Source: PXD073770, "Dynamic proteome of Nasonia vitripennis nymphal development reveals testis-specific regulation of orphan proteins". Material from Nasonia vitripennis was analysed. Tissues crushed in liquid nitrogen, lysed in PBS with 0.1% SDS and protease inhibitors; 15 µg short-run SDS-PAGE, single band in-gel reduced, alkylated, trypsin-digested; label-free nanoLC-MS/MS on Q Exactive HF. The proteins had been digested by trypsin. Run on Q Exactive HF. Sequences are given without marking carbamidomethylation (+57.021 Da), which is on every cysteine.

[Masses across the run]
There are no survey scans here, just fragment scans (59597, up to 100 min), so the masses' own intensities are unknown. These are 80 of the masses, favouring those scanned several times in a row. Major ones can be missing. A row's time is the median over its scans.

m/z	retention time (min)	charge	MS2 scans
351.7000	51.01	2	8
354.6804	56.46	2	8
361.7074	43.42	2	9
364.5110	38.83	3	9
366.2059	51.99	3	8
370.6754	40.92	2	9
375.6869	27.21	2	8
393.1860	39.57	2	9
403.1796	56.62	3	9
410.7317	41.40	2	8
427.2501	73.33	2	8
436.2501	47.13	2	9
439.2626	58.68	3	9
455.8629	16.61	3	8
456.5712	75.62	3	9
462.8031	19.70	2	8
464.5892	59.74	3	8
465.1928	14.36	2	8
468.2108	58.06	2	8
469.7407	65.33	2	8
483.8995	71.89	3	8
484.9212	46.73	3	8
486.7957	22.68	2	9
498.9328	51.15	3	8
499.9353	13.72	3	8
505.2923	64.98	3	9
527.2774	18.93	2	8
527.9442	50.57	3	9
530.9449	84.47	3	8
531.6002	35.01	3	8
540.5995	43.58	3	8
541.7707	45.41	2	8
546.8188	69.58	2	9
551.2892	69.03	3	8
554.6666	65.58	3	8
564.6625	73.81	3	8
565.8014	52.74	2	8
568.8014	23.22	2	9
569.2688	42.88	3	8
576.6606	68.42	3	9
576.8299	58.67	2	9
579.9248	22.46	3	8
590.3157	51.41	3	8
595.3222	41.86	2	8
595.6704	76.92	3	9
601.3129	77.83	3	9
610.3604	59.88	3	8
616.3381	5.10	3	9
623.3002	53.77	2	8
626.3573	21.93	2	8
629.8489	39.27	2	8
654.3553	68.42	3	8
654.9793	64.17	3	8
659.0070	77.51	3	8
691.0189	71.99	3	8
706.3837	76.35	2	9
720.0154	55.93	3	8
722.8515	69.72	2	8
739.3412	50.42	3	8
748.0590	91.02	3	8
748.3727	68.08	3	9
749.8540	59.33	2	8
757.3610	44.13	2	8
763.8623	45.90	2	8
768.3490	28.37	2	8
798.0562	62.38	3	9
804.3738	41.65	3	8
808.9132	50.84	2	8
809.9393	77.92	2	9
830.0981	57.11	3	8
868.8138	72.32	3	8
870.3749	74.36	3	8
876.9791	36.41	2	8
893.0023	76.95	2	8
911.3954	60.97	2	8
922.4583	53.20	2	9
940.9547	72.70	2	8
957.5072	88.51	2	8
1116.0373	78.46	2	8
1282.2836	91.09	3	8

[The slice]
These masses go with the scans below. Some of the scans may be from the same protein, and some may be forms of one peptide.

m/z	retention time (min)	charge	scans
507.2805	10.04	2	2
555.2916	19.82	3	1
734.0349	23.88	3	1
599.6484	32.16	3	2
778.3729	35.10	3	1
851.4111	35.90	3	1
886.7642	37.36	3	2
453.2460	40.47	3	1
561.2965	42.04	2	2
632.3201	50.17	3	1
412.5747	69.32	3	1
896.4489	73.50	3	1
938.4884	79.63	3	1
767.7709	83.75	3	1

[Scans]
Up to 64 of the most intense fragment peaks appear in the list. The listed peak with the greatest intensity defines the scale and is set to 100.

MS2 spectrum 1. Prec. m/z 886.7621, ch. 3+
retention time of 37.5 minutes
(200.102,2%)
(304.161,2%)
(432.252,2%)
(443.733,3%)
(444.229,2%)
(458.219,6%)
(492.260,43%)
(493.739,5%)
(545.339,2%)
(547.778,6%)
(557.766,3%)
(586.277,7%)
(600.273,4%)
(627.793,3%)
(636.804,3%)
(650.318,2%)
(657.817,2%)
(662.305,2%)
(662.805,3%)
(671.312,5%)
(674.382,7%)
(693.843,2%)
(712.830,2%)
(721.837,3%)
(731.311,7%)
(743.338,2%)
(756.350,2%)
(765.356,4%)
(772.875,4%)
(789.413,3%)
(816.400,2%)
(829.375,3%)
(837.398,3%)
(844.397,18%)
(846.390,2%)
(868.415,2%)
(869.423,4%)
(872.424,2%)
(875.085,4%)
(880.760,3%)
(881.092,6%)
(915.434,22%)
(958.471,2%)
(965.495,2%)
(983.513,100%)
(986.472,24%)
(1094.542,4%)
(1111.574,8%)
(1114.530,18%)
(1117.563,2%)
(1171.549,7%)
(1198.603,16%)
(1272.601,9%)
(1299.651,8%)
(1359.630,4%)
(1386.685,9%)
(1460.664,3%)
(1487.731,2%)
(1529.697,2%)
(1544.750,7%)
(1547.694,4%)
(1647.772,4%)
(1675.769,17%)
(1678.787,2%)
Potential peptides: {"NAREEMLAAQGTSTSQPPDELKER": "99%"}
Source protein: Coatomer subunit beta' (A0A7M7PV02)
Peak labels: 200.102 int(AQ); 304.161 y2; 432.252 y3; 443.733 y7++; 458.219 b8++; 492.260 y8++; 493.739 b9++; 545.339 y4; 547.778 y9-NH3++; 557.766 b10++; 586.277 b11++; 600.273 b5; 627.793 b12-H2O++; 636.804 b12++; 671.312 b13-H2O++; 674.382 y5; 693.843 y12++; 721.837 b14-H2O++; 731.311 b6; 765.356 b15-H2O++; 772.875 y14++; 789.413 y6; 816.400 a7; 829.375 b16-H2O++; 844.397 b7; 872.424 y16++; 880.760 precursor-H2O+++; 881.092 precursor-NH3+++; 915.434 b8; 958.471 a9; 965.495 y8-H2O; 983.513 y8; 986.472 b9; 1111.574 y9; 1114.530 b10; 1171.549 b11; 1198.603 y10; 1272.601 b12; 1299.651 y11; 1359.630 b13; 1386.685 y12; 1460.664 b14; 1487.731 y13; 1529.697 b15-H2O; 1544.750 y14; 1547.694 b15; 1647.772 a16; 1675.769 b16

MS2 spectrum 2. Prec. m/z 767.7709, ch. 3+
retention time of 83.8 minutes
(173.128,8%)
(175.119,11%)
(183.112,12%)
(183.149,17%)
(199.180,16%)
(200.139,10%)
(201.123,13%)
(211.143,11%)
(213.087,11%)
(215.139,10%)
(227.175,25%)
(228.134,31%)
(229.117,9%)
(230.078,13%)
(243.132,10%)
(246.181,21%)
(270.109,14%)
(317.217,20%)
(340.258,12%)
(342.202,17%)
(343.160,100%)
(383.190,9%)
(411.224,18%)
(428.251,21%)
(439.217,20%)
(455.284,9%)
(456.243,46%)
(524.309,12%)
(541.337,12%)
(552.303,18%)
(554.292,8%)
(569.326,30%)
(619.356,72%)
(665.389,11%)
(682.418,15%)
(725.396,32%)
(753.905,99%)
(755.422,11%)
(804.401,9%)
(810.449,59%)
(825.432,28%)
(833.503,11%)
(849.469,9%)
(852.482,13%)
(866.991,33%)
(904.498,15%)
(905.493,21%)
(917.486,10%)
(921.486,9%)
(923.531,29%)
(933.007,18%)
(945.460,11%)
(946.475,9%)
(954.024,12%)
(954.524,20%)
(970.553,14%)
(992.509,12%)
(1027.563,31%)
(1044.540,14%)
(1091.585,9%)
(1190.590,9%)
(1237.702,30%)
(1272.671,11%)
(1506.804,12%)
Potential peptides: {"LNDILLLGPDPLGHFQQIAVK": "98%"}
Source protein: GTP-binding protein 1 (A0A7M7Q4S4)
Peak labels: 183.149 int(PL-CO); 199.180 int(IL-CO); 200.139 a2; 201.123 int(DI-CO); 211.143 int(PL); 213.087 int(PD); 227.175 int(IL); 228.134 b2; 229.117 int(DI); 230.078 int(ND); 246.181 y2; 270.109 int(GPD); 317.217 y3; 340.258 int(ILL); 342.202 int(DIL); 343.160 b3; 383.190 int(LGPD); 428.251 a4; 439.217 b4-NH3; 455.284 int(DILL); 456.243 b4; 541.337 y5-NH3; 552.303 b5-NH3; 569.326 b5; 619.356 y11++; 665.389 b6-NH3; 682.418 b6; 725.396 y13++; 753.905 y14++; 810.449 y15++; 866.991 y16++; 923.531 y17++; 970.553 y8; 1027.563 y9; 1237.702 y11; 1506.804 y14

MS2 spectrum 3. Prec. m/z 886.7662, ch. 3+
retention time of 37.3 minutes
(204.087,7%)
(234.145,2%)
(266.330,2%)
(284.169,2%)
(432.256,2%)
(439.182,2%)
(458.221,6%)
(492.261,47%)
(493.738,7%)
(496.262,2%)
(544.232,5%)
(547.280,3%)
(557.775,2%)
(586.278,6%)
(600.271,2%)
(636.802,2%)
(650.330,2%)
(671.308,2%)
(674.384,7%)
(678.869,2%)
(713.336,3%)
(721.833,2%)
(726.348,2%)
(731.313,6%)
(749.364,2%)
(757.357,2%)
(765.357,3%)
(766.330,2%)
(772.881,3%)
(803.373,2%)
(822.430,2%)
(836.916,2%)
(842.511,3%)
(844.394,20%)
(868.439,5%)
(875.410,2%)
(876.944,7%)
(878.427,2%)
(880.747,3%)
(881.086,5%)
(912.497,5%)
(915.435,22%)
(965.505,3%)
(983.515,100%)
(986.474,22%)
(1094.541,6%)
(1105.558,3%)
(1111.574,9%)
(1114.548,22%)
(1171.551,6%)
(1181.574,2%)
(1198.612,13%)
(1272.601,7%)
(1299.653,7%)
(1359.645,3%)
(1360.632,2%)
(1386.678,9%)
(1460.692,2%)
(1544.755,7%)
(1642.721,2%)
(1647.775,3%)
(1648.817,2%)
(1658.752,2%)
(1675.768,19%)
Same precursor as scan 1 and at about the same time. The peaks in common include that scan's y8, y8++, y9, y10, y11, y12, y14 and y14++.
Potential peptides: {"NAREEMLAAQGTSTSQPPDELKER": "99%"}
Source protein: Coatomer subunit beta' (A0A7M7PV02)
Peak labels: 432.256 y3; 439.182 int(PPDE); 458.221 b8++; 492.261 y8++; 493.738 b9++; 547.280 y9-H2O++; 557.775 b10++; 586.278 b11++; 600.271 b5; 636.802 b12++; 650.330 y11++; 671.308 b13-H2O++; 674.384 y5; 721.833 b14-H2O++; 731.313 b6; 765.357 b15-H2O++; 772.881 y14++; 836.916 y15++; 844.394 b7; 881.086 precursor-NH3+++; 915.435 b8; 965.505 y8-H2O; 983.515 y8; 986.474 b9; 1094.541 y20++; 1111.574 y9; 1171.551 b11; 1181.574 y10-NH3; 1198.612 y10; 1272.601 b12; 1299.653 y11; 1359.645 b13; 1386.678 y12; 1460.692 b14; 1544.755 y14; 1647.775 a16; 1658.752 b16-NH3; 1675.768 b16

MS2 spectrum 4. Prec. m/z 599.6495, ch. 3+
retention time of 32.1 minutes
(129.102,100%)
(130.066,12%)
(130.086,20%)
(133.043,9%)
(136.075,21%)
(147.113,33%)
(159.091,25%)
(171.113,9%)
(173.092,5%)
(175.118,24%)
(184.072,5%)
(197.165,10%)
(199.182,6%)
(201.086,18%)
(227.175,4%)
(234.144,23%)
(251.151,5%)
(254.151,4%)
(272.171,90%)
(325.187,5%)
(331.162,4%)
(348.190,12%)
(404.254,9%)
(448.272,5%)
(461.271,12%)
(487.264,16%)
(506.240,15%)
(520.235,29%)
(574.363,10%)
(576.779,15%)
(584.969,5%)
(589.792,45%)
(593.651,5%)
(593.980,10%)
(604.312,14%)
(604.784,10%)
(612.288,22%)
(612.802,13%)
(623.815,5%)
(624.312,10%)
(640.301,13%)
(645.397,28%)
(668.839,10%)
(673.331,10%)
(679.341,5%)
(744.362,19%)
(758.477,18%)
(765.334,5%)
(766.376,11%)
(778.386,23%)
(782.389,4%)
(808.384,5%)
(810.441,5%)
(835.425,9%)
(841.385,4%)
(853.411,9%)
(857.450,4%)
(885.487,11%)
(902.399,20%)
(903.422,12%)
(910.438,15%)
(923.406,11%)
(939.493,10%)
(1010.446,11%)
Potential peptides: {"KICNEEGAHLAIINSK": "99%"}
Source protein: C-type lectin domain-containing protein (A0A7M7Q8U1)
Peak labels: 129.102 y1-H2O; 130.086 y1-NH3; 133.043 immonium C(cam); 147.113 y1; 234.144 y2; 331.162 y3-NH3; 348.190 y3; 448.272 y8++; 461.271 y4; 520.235 b9++; 574.363 y5; 576.779 b10++; 593.651 precursor-H2O+++; 593.980 precursor-NH3+++; 612.288 b11++; 645.397 y6; 668.839 b12++; 758.477 y7; 778.386 y14++; 782.389 b14++; 902.399 b8

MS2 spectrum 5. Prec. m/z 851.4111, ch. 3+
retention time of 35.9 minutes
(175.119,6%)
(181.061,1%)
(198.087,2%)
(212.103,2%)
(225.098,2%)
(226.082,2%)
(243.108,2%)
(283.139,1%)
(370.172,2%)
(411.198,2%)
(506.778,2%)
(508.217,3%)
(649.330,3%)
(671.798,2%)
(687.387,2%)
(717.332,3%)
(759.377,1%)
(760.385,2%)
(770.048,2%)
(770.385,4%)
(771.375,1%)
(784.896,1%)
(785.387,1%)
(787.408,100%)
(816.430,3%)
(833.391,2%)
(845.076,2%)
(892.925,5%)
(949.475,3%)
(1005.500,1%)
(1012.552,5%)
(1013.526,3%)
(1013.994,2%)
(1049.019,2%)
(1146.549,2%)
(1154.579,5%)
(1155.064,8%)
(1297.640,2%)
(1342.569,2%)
Potential peptides: {"QNPN[+0.9840]AQISEGVDGNNPVENQAAKR with an M+1 precursor": "65%", "QNPNAQ[+0.9840]ISEGVDGNNPVENQAAKR with an M+1 precursor": "15%", "QNPNAQISEGVDGNNPVENQAAKR with an M+2 precursor": "10%"}
The 1 Da shift has two readings: isotope or deamidation.
Source protein: GTP-binding protein 1 (A0A7M7Q4S4)
Peak labels (top candidate): 175.119 y1; 225.098 b2-H2O; 226.082 b2-NH3; 243.108 b2; 506.778 y9++; 508.217 b5-H2O; 649.330 y12++; 687.387 y6; 784.896 y15++; 816.430 y7; 845.076 precursor-H2O+++; 892.925 y17++; 949.475 y18++; 1012.552 y9; 1049.019 y20++; 1146.549 y22-NH3++; 1155.064 y22++; 1297.640 y12

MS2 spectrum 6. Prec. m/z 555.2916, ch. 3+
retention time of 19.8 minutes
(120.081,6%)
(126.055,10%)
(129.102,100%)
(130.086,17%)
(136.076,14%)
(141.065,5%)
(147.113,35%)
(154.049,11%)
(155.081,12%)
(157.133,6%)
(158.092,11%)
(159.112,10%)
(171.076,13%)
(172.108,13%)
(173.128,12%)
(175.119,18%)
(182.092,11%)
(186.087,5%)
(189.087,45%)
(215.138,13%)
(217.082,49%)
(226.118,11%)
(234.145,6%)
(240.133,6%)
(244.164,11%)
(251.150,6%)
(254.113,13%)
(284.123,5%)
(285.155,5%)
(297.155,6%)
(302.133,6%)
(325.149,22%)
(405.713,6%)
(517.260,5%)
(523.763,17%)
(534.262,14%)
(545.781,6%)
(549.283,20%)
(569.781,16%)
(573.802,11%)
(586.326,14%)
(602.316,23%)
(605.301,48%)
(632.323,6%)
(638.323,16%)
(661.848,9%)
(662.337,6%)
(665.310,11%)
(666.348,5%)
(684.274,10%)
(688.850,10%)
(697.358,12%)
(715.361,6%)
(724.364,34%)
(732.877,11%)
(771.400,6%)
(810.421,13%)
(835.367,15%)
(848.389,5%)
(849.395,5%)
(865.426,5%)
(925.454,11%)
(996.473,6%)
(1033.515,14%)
Potential peptides: {"QAAAIAAAADSHADRPK": "90%"}
Source protein: Nucleoporin Nup159/Nup146 N-terminal domain-containing protein (100122342, A0A7M7G792)
Peak labels: 129.102 y1-H2O; 130.086 y1-NH3; 147.113 y1; 172.108 a2; 182.092 b2-H2O; 244.164 y2; 254.113 b3-NH3; 285.155 y5-NH3++; 325.149 b4-NH3; 405.713 y7++; 534.262 y10++; 549.283 precursor-H2O+++; 569.781 y11++; 586.326 y5; 605.301 y12++; 661.848 y13++; 688.850 y14-NH3++; 697.358 y14++; 724.364 y15-NH3++; 732.877 y15++; 810.421 y7; 925.454 y8; 996.473 y9

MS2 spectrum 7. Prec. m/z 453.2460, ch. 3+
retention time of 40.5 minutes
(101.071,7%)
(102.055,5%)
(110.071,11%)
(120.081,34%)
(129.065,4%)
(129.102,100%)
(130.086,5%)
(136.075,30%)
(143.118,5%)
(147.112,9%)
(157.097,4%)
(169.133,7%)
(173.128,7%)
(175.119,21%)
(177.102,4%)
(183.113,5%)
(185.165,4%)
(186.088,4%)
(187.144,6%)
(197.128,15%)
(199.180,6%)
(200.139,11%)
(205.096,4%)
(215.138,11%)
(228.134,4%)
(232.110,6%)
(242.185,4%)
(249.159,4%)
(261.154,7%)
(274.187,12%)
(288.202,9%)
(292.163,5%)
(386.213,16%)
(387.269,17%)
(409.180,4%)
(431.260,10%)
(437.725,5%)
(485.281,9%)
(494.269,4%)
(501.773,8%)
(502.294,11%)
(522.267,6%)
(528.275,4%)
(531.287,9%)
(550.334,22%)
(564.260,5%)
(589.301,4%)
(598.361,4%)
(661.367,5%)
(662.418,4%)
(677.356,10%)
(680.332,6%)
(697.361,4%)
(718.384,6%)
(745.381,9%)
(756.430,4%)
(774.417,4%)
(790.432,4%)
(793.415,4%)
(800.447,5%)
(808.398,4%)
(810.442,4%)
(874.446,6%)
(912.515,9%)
Potential peptides: {"VDHGLTGQYLVR": "99%"}
Source protein: GTP-binding protein 1 (A0A7M7Q4S4)
Peak labels: 101.071 immonium Q; 110.071 immonium H; 136.075 immonium Y; 175.119 y1; 205.096 b4++; 274.187 y2; 387.269 y3; 409.180 b4; 494.269 a5; 522.267 b5; 550.334 y4; 661.367 y5-NH3; 680.332 b7; 718.384 y6-NH3; 808.398 b8

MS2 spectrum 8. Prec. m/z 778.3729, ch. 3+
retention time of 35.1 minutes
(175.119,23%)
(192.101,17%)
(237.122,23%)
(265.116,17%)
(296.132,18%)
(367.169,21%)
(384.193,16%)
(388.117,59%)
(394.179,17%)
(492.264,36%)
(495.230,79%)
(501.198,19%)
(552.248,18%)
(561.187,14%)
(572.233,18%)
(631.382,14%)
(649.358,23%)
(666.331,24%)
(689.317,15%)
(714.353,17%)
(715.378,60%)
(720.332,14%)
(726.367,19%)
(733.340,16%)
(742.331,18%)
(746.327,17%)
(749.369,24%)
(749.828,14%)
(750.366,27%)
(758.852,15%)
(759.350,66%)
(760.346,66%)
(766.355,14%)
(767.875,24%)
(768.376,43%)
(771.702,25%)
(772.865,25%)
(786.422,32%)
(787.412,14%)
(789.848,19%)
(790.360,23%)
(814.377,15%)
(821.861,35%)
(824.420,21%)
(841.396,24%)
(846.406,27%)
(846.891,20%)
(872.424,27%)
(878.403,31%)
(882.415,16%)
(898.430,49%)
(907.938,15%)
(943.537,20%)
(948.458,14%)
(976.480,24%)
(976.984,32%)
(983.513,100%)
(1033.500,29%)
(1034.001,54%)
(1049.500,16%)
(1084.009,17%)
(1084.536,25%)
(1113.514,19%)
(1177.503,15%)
Relative to scan 1, this peptide measures about 325.17 Da lighter. Shared peaks include scan 1's y8, y8++ and y16++.
Potential peptides: {"EEM[+15.9949]LAAQGTSTSQPPDELKER": "60%"}
Source protein: Coatomer subunit beta' (A0A7M7PV02), if the peptide is right
Peak labels: 175.119 y1; 388.117 b3-H2O; 492.264 y8++; 501.198 b4-H2O; 572.233 b5-H2O; 872.424 y16++; 907.938 y17++; 983.513 y8

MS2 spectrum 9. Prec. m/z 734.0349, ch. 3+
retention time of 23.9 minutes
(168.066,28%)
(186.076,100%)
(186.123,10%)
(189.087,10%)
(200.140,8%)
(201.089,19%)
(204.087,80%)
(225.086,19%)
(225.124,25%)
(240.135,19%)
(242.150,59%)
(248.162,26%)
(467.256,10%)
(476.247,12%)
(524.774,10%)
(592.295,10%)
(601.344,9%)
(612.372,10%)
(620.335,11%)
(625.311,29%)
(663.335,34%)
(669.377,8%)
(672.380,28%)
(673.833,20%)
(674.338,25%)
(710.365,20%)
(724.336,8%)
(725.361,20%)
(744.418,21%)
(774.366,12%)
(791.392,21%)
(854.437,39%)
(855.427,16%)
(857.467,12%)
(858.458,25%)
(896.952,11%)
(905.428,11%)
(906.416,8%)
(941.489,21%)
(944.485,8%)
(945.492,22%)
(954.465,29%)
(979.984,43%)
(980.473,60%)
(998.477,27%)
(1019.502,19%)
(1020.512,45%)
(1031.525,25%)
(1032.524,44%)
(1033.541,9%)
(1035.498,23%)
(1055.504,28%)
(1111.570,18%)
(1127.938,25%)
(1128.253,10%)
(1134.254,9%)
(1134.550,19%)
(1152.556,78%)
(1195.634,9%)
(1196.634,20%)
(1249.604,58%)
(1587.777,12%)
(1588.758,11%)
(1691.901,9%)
Potential peptides: {"IQNEKPSGPPPTYQASQETK": "99%"}
Source protein: Nucleoporin Nup159/Nup146 N-terminal domain-containing protein (100122342, A0A7M7G792)
Peak labels: 225.124 b2-NH3; 242.150 b2; 248.162 y2; 476.247 b9++; 524.774 b10++; 592.295 y5; 625.311 y11++; 663.335 y6; 673.833 y12++; 674.338 y12++ isotope; 774.366 y7-NH3; 791.392 y7; 854.437 b8; 954.465 y8; 979.984 y18++; 1031.525 b10-NH3; 1035.498 y19-NH3++; 1055.504 y9; 1134.550 y10-H2O; 1152.556 y10; 1249.604 y11; 1587.777 y15

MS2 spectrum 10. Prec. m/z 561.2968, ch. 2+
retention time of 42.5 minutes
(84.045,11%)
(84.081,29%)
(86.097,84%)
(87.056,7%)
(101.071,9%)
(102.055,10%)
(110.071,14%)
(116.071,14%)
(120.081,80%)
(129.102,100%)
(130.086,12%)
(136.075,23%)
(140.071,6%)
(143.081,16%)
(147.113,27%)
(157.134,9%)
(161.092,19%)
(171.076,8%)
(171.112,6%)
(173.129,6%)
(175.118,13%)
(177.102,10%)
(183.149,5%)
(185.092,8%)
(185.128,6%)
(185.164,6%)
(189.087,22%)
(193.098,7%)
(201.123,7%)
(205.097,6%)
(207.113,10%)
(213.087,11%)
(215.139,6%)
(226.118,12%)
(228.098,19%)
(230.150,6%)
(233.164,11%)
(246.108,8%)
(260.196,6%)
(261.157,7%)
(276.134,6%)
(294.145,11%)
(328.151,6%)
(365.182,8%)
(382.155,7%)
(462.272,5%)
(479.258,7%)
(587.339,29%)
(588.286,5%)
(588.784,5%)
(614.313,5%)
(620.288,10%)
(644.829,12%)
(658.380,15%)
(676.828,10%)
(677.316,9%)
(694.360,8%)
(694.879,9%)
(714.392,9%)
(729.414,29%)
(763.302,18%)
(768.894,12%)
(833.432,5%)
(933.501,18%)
Potential peptides: {"STGFAAPTEIK": "99%"}
Source protein: Nucleoporin Nup159/Nup146 N-terminal domain-containing protein (100122342, A0A7M7G792)
Peak labels: 84.045 immonium E-H2O; 84.081 immonium K-NH3; 86.097 immonium L/I; 102.055 immonium E; 120.081 immonium F; 129.102 y1-H2O; 130.086 y1-NH3; 143.081 int(AA); 147.113 y1; 161.092 a2; 171.076 b2-H2O; 177.102 int(GF-CO); 189.087 b2; 205.097 int(GF); 228.098 b3-H2O; 246.108 b3; 260.196 y2; 276.134 int(GFA); 328.151 int(PTE); 587.339 y5; 658.380 y6; 729.414 y7; 933.501 y9

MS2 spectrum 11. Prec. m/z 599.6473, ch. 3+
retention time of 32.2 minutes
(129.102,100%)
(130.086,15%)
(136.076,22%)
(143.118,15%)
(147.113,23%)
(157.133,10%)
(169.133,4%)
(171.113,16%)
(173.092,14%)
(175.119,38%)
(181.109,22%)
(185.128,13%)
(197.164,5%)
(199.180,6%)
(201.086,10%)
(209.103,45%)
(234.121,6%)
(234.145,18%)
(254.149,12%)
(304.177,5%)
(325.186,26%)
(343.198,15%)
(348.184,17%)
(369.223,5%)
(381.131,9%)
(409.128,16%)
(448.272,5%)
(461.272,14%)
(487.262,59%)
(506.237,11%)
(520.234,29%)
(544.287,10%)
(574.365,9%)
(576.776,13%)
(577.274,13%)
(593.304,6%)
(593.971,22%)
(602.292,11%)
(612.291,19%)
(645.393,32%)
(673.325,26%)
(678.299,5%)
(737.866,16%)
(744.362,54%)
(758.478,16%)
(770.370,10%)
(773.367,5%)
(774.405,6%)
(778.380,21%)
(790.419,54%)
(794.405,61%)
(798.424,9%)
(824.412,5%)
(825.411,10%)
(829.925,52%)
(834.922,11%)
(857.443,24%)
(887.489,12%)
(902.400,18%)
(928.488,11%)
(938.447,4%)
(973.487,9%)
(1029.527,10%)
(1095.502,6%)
Same precursor as scan 4 and at about the same time. Shared peaks include scan 4's y1, y2, y3, y4, y6, y7, y8++ and y14++.
Potential peptides: {"KICNEEGAHLAIINSK": "99%"}
Source protein: C-type lectin domain-containing protein (A0A7M7Q8U1)
Peak labels: 129.102 y1-H2O; 130.086 y1-NH3; 147.113 y1; 234.145 y2; 348.184 y3; 448.272 y8++; 461.272 y4; 520.234 b9++; 576.776 b10++; 577.274 b10++ isotope; 593.971 precursor-NH3+++; 612.291 b11++; 645.393 y6; 758.478 y7; 778.380 y14++; 834.922 y15++; 902.400 b8

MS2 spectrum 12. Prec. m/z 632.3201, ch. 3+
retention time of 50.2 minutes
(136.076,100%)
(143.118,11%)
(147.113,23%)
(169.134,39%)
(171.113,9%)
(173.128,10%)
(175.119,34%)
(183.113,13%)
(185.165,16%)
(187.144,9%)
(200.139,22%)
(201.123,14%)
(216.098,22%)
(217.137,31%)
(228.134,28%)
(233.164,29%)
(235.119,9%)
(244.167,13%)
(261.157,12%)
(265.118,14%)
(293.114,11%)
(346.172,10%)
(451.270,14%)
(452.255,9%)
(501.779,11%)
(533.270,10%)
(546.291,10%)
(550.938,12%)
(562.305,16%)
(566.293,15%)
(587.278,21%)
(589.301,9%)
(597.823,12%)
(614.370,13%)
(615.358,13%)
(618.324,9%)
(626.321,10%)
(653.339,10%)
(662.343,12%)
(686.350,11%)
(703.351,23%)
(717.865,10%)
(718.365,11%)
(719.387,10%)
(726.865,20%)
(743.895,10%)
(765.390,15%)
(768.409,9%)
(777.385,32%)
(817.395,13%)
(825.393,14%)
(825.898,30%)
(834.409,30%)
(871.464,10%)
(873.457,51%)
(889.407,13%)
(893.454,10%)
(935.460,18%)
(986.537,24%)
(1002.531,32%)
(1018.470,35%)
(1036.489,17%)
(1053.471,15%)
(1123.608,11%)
Potential peptides: {"GGLNTEEAHLGIHDLYR": "99%"}
Source protein: C-type lectin domain-containing protein (A0A7M7Q8U1)
Peak labels: 136.076 immonium Y; 143.118 int(GL-CO); 171.113 int(GL); 175.119 y1; 200.139 a3; 216.098 int(NT); 228.134 b3; 451.270 y3; 562.305 y9++; 566.293 y4; 597.823 y10++; 653.339 y11-H2O++; 662.343 y11++; 703.351 y5; 717.865 y12-H2O++; 718.365 y12-H2O++ isotope; 726.865 y12++; 777.385 y13++; 825.898 y14-NH3++; 834.409 y14++; 873.457 y7; 986.537 y8; 1123.608 y9

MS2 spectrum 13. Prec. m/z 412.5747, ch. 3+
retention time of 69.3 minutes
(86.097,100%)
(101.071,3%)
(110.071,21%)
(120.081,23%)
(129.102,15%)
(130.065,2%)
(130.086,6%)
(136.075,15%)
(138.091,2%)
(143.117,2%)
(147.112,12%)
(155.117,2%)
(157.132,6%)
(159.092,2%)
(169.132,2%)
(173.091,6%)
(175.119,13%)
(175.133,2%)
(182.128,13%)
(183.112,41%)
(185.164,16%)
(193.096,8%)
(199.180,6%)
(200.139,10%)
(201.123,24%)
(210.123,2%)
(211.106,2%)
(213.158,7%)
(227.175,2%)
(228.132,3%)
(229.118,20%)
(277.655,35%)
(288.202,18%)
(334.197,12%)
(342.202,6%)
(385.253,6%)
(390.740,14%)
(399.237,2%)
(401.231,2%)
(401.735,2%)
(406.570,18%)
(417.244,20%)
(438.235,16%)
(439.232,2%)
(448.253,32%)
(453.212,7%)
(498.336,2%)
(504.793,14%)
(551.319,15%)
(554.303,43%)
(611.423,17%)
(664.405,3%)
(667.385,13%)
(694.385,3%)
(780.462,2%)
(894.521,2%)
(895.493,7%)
Potential peptides: {"QVLDLLHEIR": "99%"}
Source protein: Nucleoporin Nup159/Nup146 N-terminal domain-containing protein (100122342, A0A7M7G792)
Peak labels: 86.097 immonium L/I; 101.071 a1; 110.071 immonium H; 175.119 y1; 185.164 int(VL-CO); 199.180 int(LL-CO); 200.139 a2; 201.123 int(LD-CO); 210.123 b2-H2O; 211.106 b2-NH3; 213.158 int(VL); 227.175 int(LL); 228.132 b2; 229.118 int(LD); 277.655 y4++; 288.202 y2; 334.197 y5++; 342.202 int(LDL); 390.740 y6++; 399.237 y3-H2O; 401.231 b7-H2O++; 406.570 precursor-H2O+++; 417.244 y3; 438.235 b4-H2O; 448.253 y7++; 504.793 y8++; 551.319 b5-H2O; 554.303 y4; 664.405 b6-H2O; 667.385 y5; 780.462 y6; 895.493 y7

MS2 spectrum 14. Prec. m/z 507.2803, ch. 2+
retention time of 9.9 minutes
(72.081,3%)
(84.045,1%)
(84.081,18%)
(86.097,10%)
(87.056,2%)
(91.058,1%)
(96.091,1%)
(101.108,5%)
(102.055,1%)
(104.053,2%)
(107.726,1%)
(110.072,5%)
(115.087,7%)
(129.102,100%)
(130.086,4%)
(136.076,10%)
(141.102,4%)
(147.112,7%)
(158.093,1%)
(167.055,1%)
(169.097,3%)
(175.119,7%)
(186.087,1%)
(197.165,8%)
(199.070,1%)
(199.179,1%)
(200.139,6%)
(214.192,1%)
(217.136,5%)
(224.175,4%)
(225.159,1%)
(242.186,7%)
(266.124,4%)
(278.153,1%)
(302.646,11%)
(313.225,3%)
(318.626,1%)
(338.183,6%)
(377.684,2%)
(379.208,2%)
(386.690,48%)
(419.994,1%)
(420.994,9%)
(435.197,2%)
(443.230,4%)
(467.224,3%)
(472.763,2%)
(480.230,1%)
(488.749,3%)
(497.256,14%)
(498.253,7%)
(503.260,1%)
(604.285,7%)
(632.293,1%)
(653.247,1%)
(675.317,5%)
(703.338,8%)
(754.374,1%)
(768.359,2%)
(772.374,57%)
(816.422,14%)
Potential peptides: {"KIPAHEYR": "99%"}
Source protein: Coatomer subunit beta' (A0A7M7PV02)
Peak labels: 84.045 immonium E-H2O; 84.081 immonium K-NH3; 86.097 immonium L/I; 101.108 a1; 102.055 immonium E; 110.072 immonium H; 136.076 immonium Y; 141.102 int(PA-CO); 158.093 y1-NH3; 169.097 int(PA); 175.119 y1; 214.192 a2; 224.175 b2-H2O; 225.159 b2-NH3; 242.186 b2; 302.646 y4++; 338.183 y2; 377.684 y6-H2O++; 386.690 y6++; 435.197 int(PAHE); 443.230 y7++; 467.224 y3; 604.285 y4; 675.317 y5; 772.374 y6

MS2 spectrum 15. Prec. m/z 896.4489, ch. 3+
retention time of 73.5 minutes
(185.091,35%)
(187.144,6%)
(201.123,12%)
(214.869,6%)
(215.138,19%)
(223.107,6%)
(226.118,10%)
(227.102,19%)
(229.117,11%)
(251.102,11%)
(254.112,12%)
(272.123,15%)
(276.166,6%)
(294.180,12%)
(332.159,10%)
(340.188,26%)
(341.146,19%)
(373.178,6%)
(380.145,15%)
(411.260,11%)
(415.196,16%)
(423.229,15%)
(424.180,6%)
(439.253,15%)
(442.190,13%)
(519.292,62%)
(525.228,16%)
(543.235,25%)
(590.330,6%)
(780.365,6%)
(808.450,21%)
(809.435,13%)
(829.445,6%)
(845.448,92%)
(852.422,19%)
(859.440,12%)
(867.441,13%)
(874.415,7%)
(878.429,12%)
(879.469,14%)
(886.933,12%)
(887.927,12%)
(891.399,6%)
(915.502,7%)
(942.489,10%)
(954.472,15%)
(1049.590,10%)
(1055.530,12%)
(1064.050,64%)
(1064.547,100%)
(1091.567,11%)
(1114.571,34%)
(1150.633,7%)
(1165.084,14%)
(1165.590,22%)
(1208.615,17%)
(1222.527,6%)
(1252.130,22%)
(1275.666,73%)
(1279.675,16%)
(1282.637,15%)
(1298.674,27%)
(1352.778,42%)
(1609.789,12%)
Potential peptides: {"SPSSTTPFSSFGTKPSFVPSAAPQFK": "90%"}
Source protein: Nucleoporin Nup159/Nup146 N-terminal domain-containing protein (100122342, A0A7M7G792)
Peak labels: 185.091 b2; 226.118 int(PQ); 254.112 b3-H2O; 272.123 b3; 294.180 y2; 332.159 int(PFS); 341.146 b4-H2O; 423.229 y8++; 442.190 b5-H2O; 519.292 y4; 543.235 b6-H2O; 590.330 y5; 845.448 y8; 867.441 y25+++; 1055.530 y20-NH3++; 1064.050 y20++; 1064.547 y20++ isotope; 1114.571 y21++; 1165.084 y22++; 1165.590 y22++ isotope; 1208.615 y23++; 1252.130 y24++; 1275.666 y12

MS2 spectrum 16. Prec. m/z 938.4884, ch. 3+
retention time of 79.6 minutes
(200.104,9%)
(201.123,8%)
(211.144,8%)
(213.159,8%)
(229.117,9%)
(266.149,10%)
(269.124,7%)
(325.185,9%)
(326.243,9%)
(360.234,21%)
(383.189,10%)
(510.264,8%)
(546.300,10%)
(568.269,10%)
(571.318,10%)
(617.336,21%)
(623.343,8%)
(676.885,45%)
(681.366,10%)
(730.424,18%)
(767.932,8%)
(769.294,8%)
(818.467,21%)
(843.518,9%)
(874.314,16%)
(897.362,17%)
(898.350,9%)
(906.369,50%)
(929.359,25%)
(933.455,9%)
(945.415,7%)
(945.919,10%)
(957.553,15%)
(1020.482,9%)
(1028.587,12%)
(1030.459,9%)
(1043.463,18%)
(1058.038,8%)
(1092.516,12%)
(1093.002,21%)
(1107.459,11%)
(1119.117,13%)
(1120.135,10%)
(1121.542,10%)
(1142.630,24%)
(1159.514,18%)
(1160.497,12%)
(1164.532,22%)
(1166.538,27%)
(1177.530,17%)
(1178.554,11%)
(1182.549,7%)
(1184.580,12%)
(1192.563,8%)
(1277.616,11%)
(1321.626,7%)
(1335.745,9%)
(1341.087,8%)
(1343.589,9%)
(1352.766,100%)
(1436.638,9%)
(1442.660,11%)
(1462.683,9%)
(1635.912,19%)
Potential peptides: {"QASIGQICDGFPSVPINANLIAADGKR with an M+1 precursor": "99%"}
Source protein: Nucleoporin Nup159/Nup146 N-terminal domain-containing protein (100122342, A0A7M7G792)
Peak labels: 200.104 b2; 201.123 int(SI); 211.144 int(PI); 269.124 b3-H2O; 325.185 int(PIN); 360.234 y3; 383.189 b4-NH3; 510.264 int(PINAN); 546.300 y5; 568.269 b6-NH3; 617.336 y6; 676.885 y13++; 681.366 b7-NH3; 730.424 y7; 818.467 y16++; 843.518 y8; 957.553 y9; 1028.587 y10; 1030.459 b10; 1058.038 y20++; 1142.630 y11; 1159.514 b11-H2O; 1160.497 b11-NH3; 1177.530 b11; 1335.745 y13-NH3; 1343.589 b13-H2O; 1352.766 y13; 1442.660 b14-H2O; 1635.912 y16

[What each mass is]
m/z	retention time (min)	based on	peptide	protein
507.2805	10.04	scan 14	KIPAHEYR	Coatomer subunit beta' (A0A7M7PV02)
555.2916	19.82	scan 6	QAAAIAAAADSHADRPK	Nucleoporin Nup159/Nup146 N-terminal domain-containing protein (A0A7M7G792)
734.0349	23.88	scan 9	IQNEKPSGPPPTYQASQETK	Nucleoporin Nup159/Nup146 N-terminal domain-containing protein (A0A7M7G792)
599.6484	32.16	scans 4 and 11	KICNEEGAHLAIINSK	C-type lectin domain-containing protein (A0A7M7Q8U1)
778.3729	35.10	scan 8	EEM[+15.9949]LAAQGTSTSQPPDELKER (uncertain)	Coatomer subunit beta' (A0A7M7PV02), if the peptide is right
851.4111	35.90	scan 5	QNPN[+0.9840]AQISEGVDGNNPVENQAAKR with an M+1 precursor (uncertain)	GTP-binding protein 1 (A0A7M7Q4S4)
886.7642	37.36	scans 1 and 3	NAREEMLAAQGTSTSQPPDELKER	Coatomer subunit beta' (A0A7M7PV02)
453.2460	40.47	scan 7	VDHGLTGQYLVR	GTP-binding protein 1 (A0A7M7Q4S4)
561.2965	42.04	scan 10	STGFAAPTEIK	Nucleoporin Nup159/Nup146 N-terminal domain-containing protein (A0A7M7G792)
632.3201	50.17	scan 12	GGLNTEEAHLGIHDLYR	C-type lectin domain-containing protein (A0A7M7Q8U1)
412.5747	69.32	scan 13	QVLDLLHEIR	Nucleoporin Nup159/Nup146 N-terminal domain-containing protein (A0A7M7G792)
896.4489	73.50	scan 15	SPSSTTPFSSFGTKPSFVPSAAPQFK	Nucleoporin Nup159/Nup146 N-terminal domain-containing protein (A0A7M7G792)
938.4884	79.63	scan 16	QASIGQICDGFPSVPINANLIAADGKR with an M+1 precursor	Nucleoporin Nup159/Nup146 N-terminal domain-containing protein (A0A7M7G792)
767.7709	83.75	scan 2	LNDILLLGPDPLGHFQQIAVK	GTP-binding protein 1 (A0A7M7Q4S4)

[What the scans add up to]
- Scans 1, 3 and 14: 2 peptides of Coatomer subunit beta' (A0A7M7PV02). These scans cover residues 813-820 and 829-852 of its 932 residues. Scan 8 may belong here too.
- Scans 2, 5 and 7: 3 peptides of GTP-binding protein 1 (A0A7M7Q4S4). These scans cover residues 109-120, 391-411 and 566-589 of its 632 residues.
- Scans 4, 11 and 12: 2 peptides of C-type lectin domain-containing protein (A0A7M7Q8U1). These scans cover residues 219-234 and 253-269 of its 335 residues.
- Scans 6, 9, 10, 13, 15 and 16: 6 peptides of Nucleoporin Nup159/Nup146 N-terminal domain-containing protein (100122342, A0A7M7G792). These scans cover residues 21-47, 113-122, 430-446, 481-491, 573-592 and 932-957 of its 1767 residues.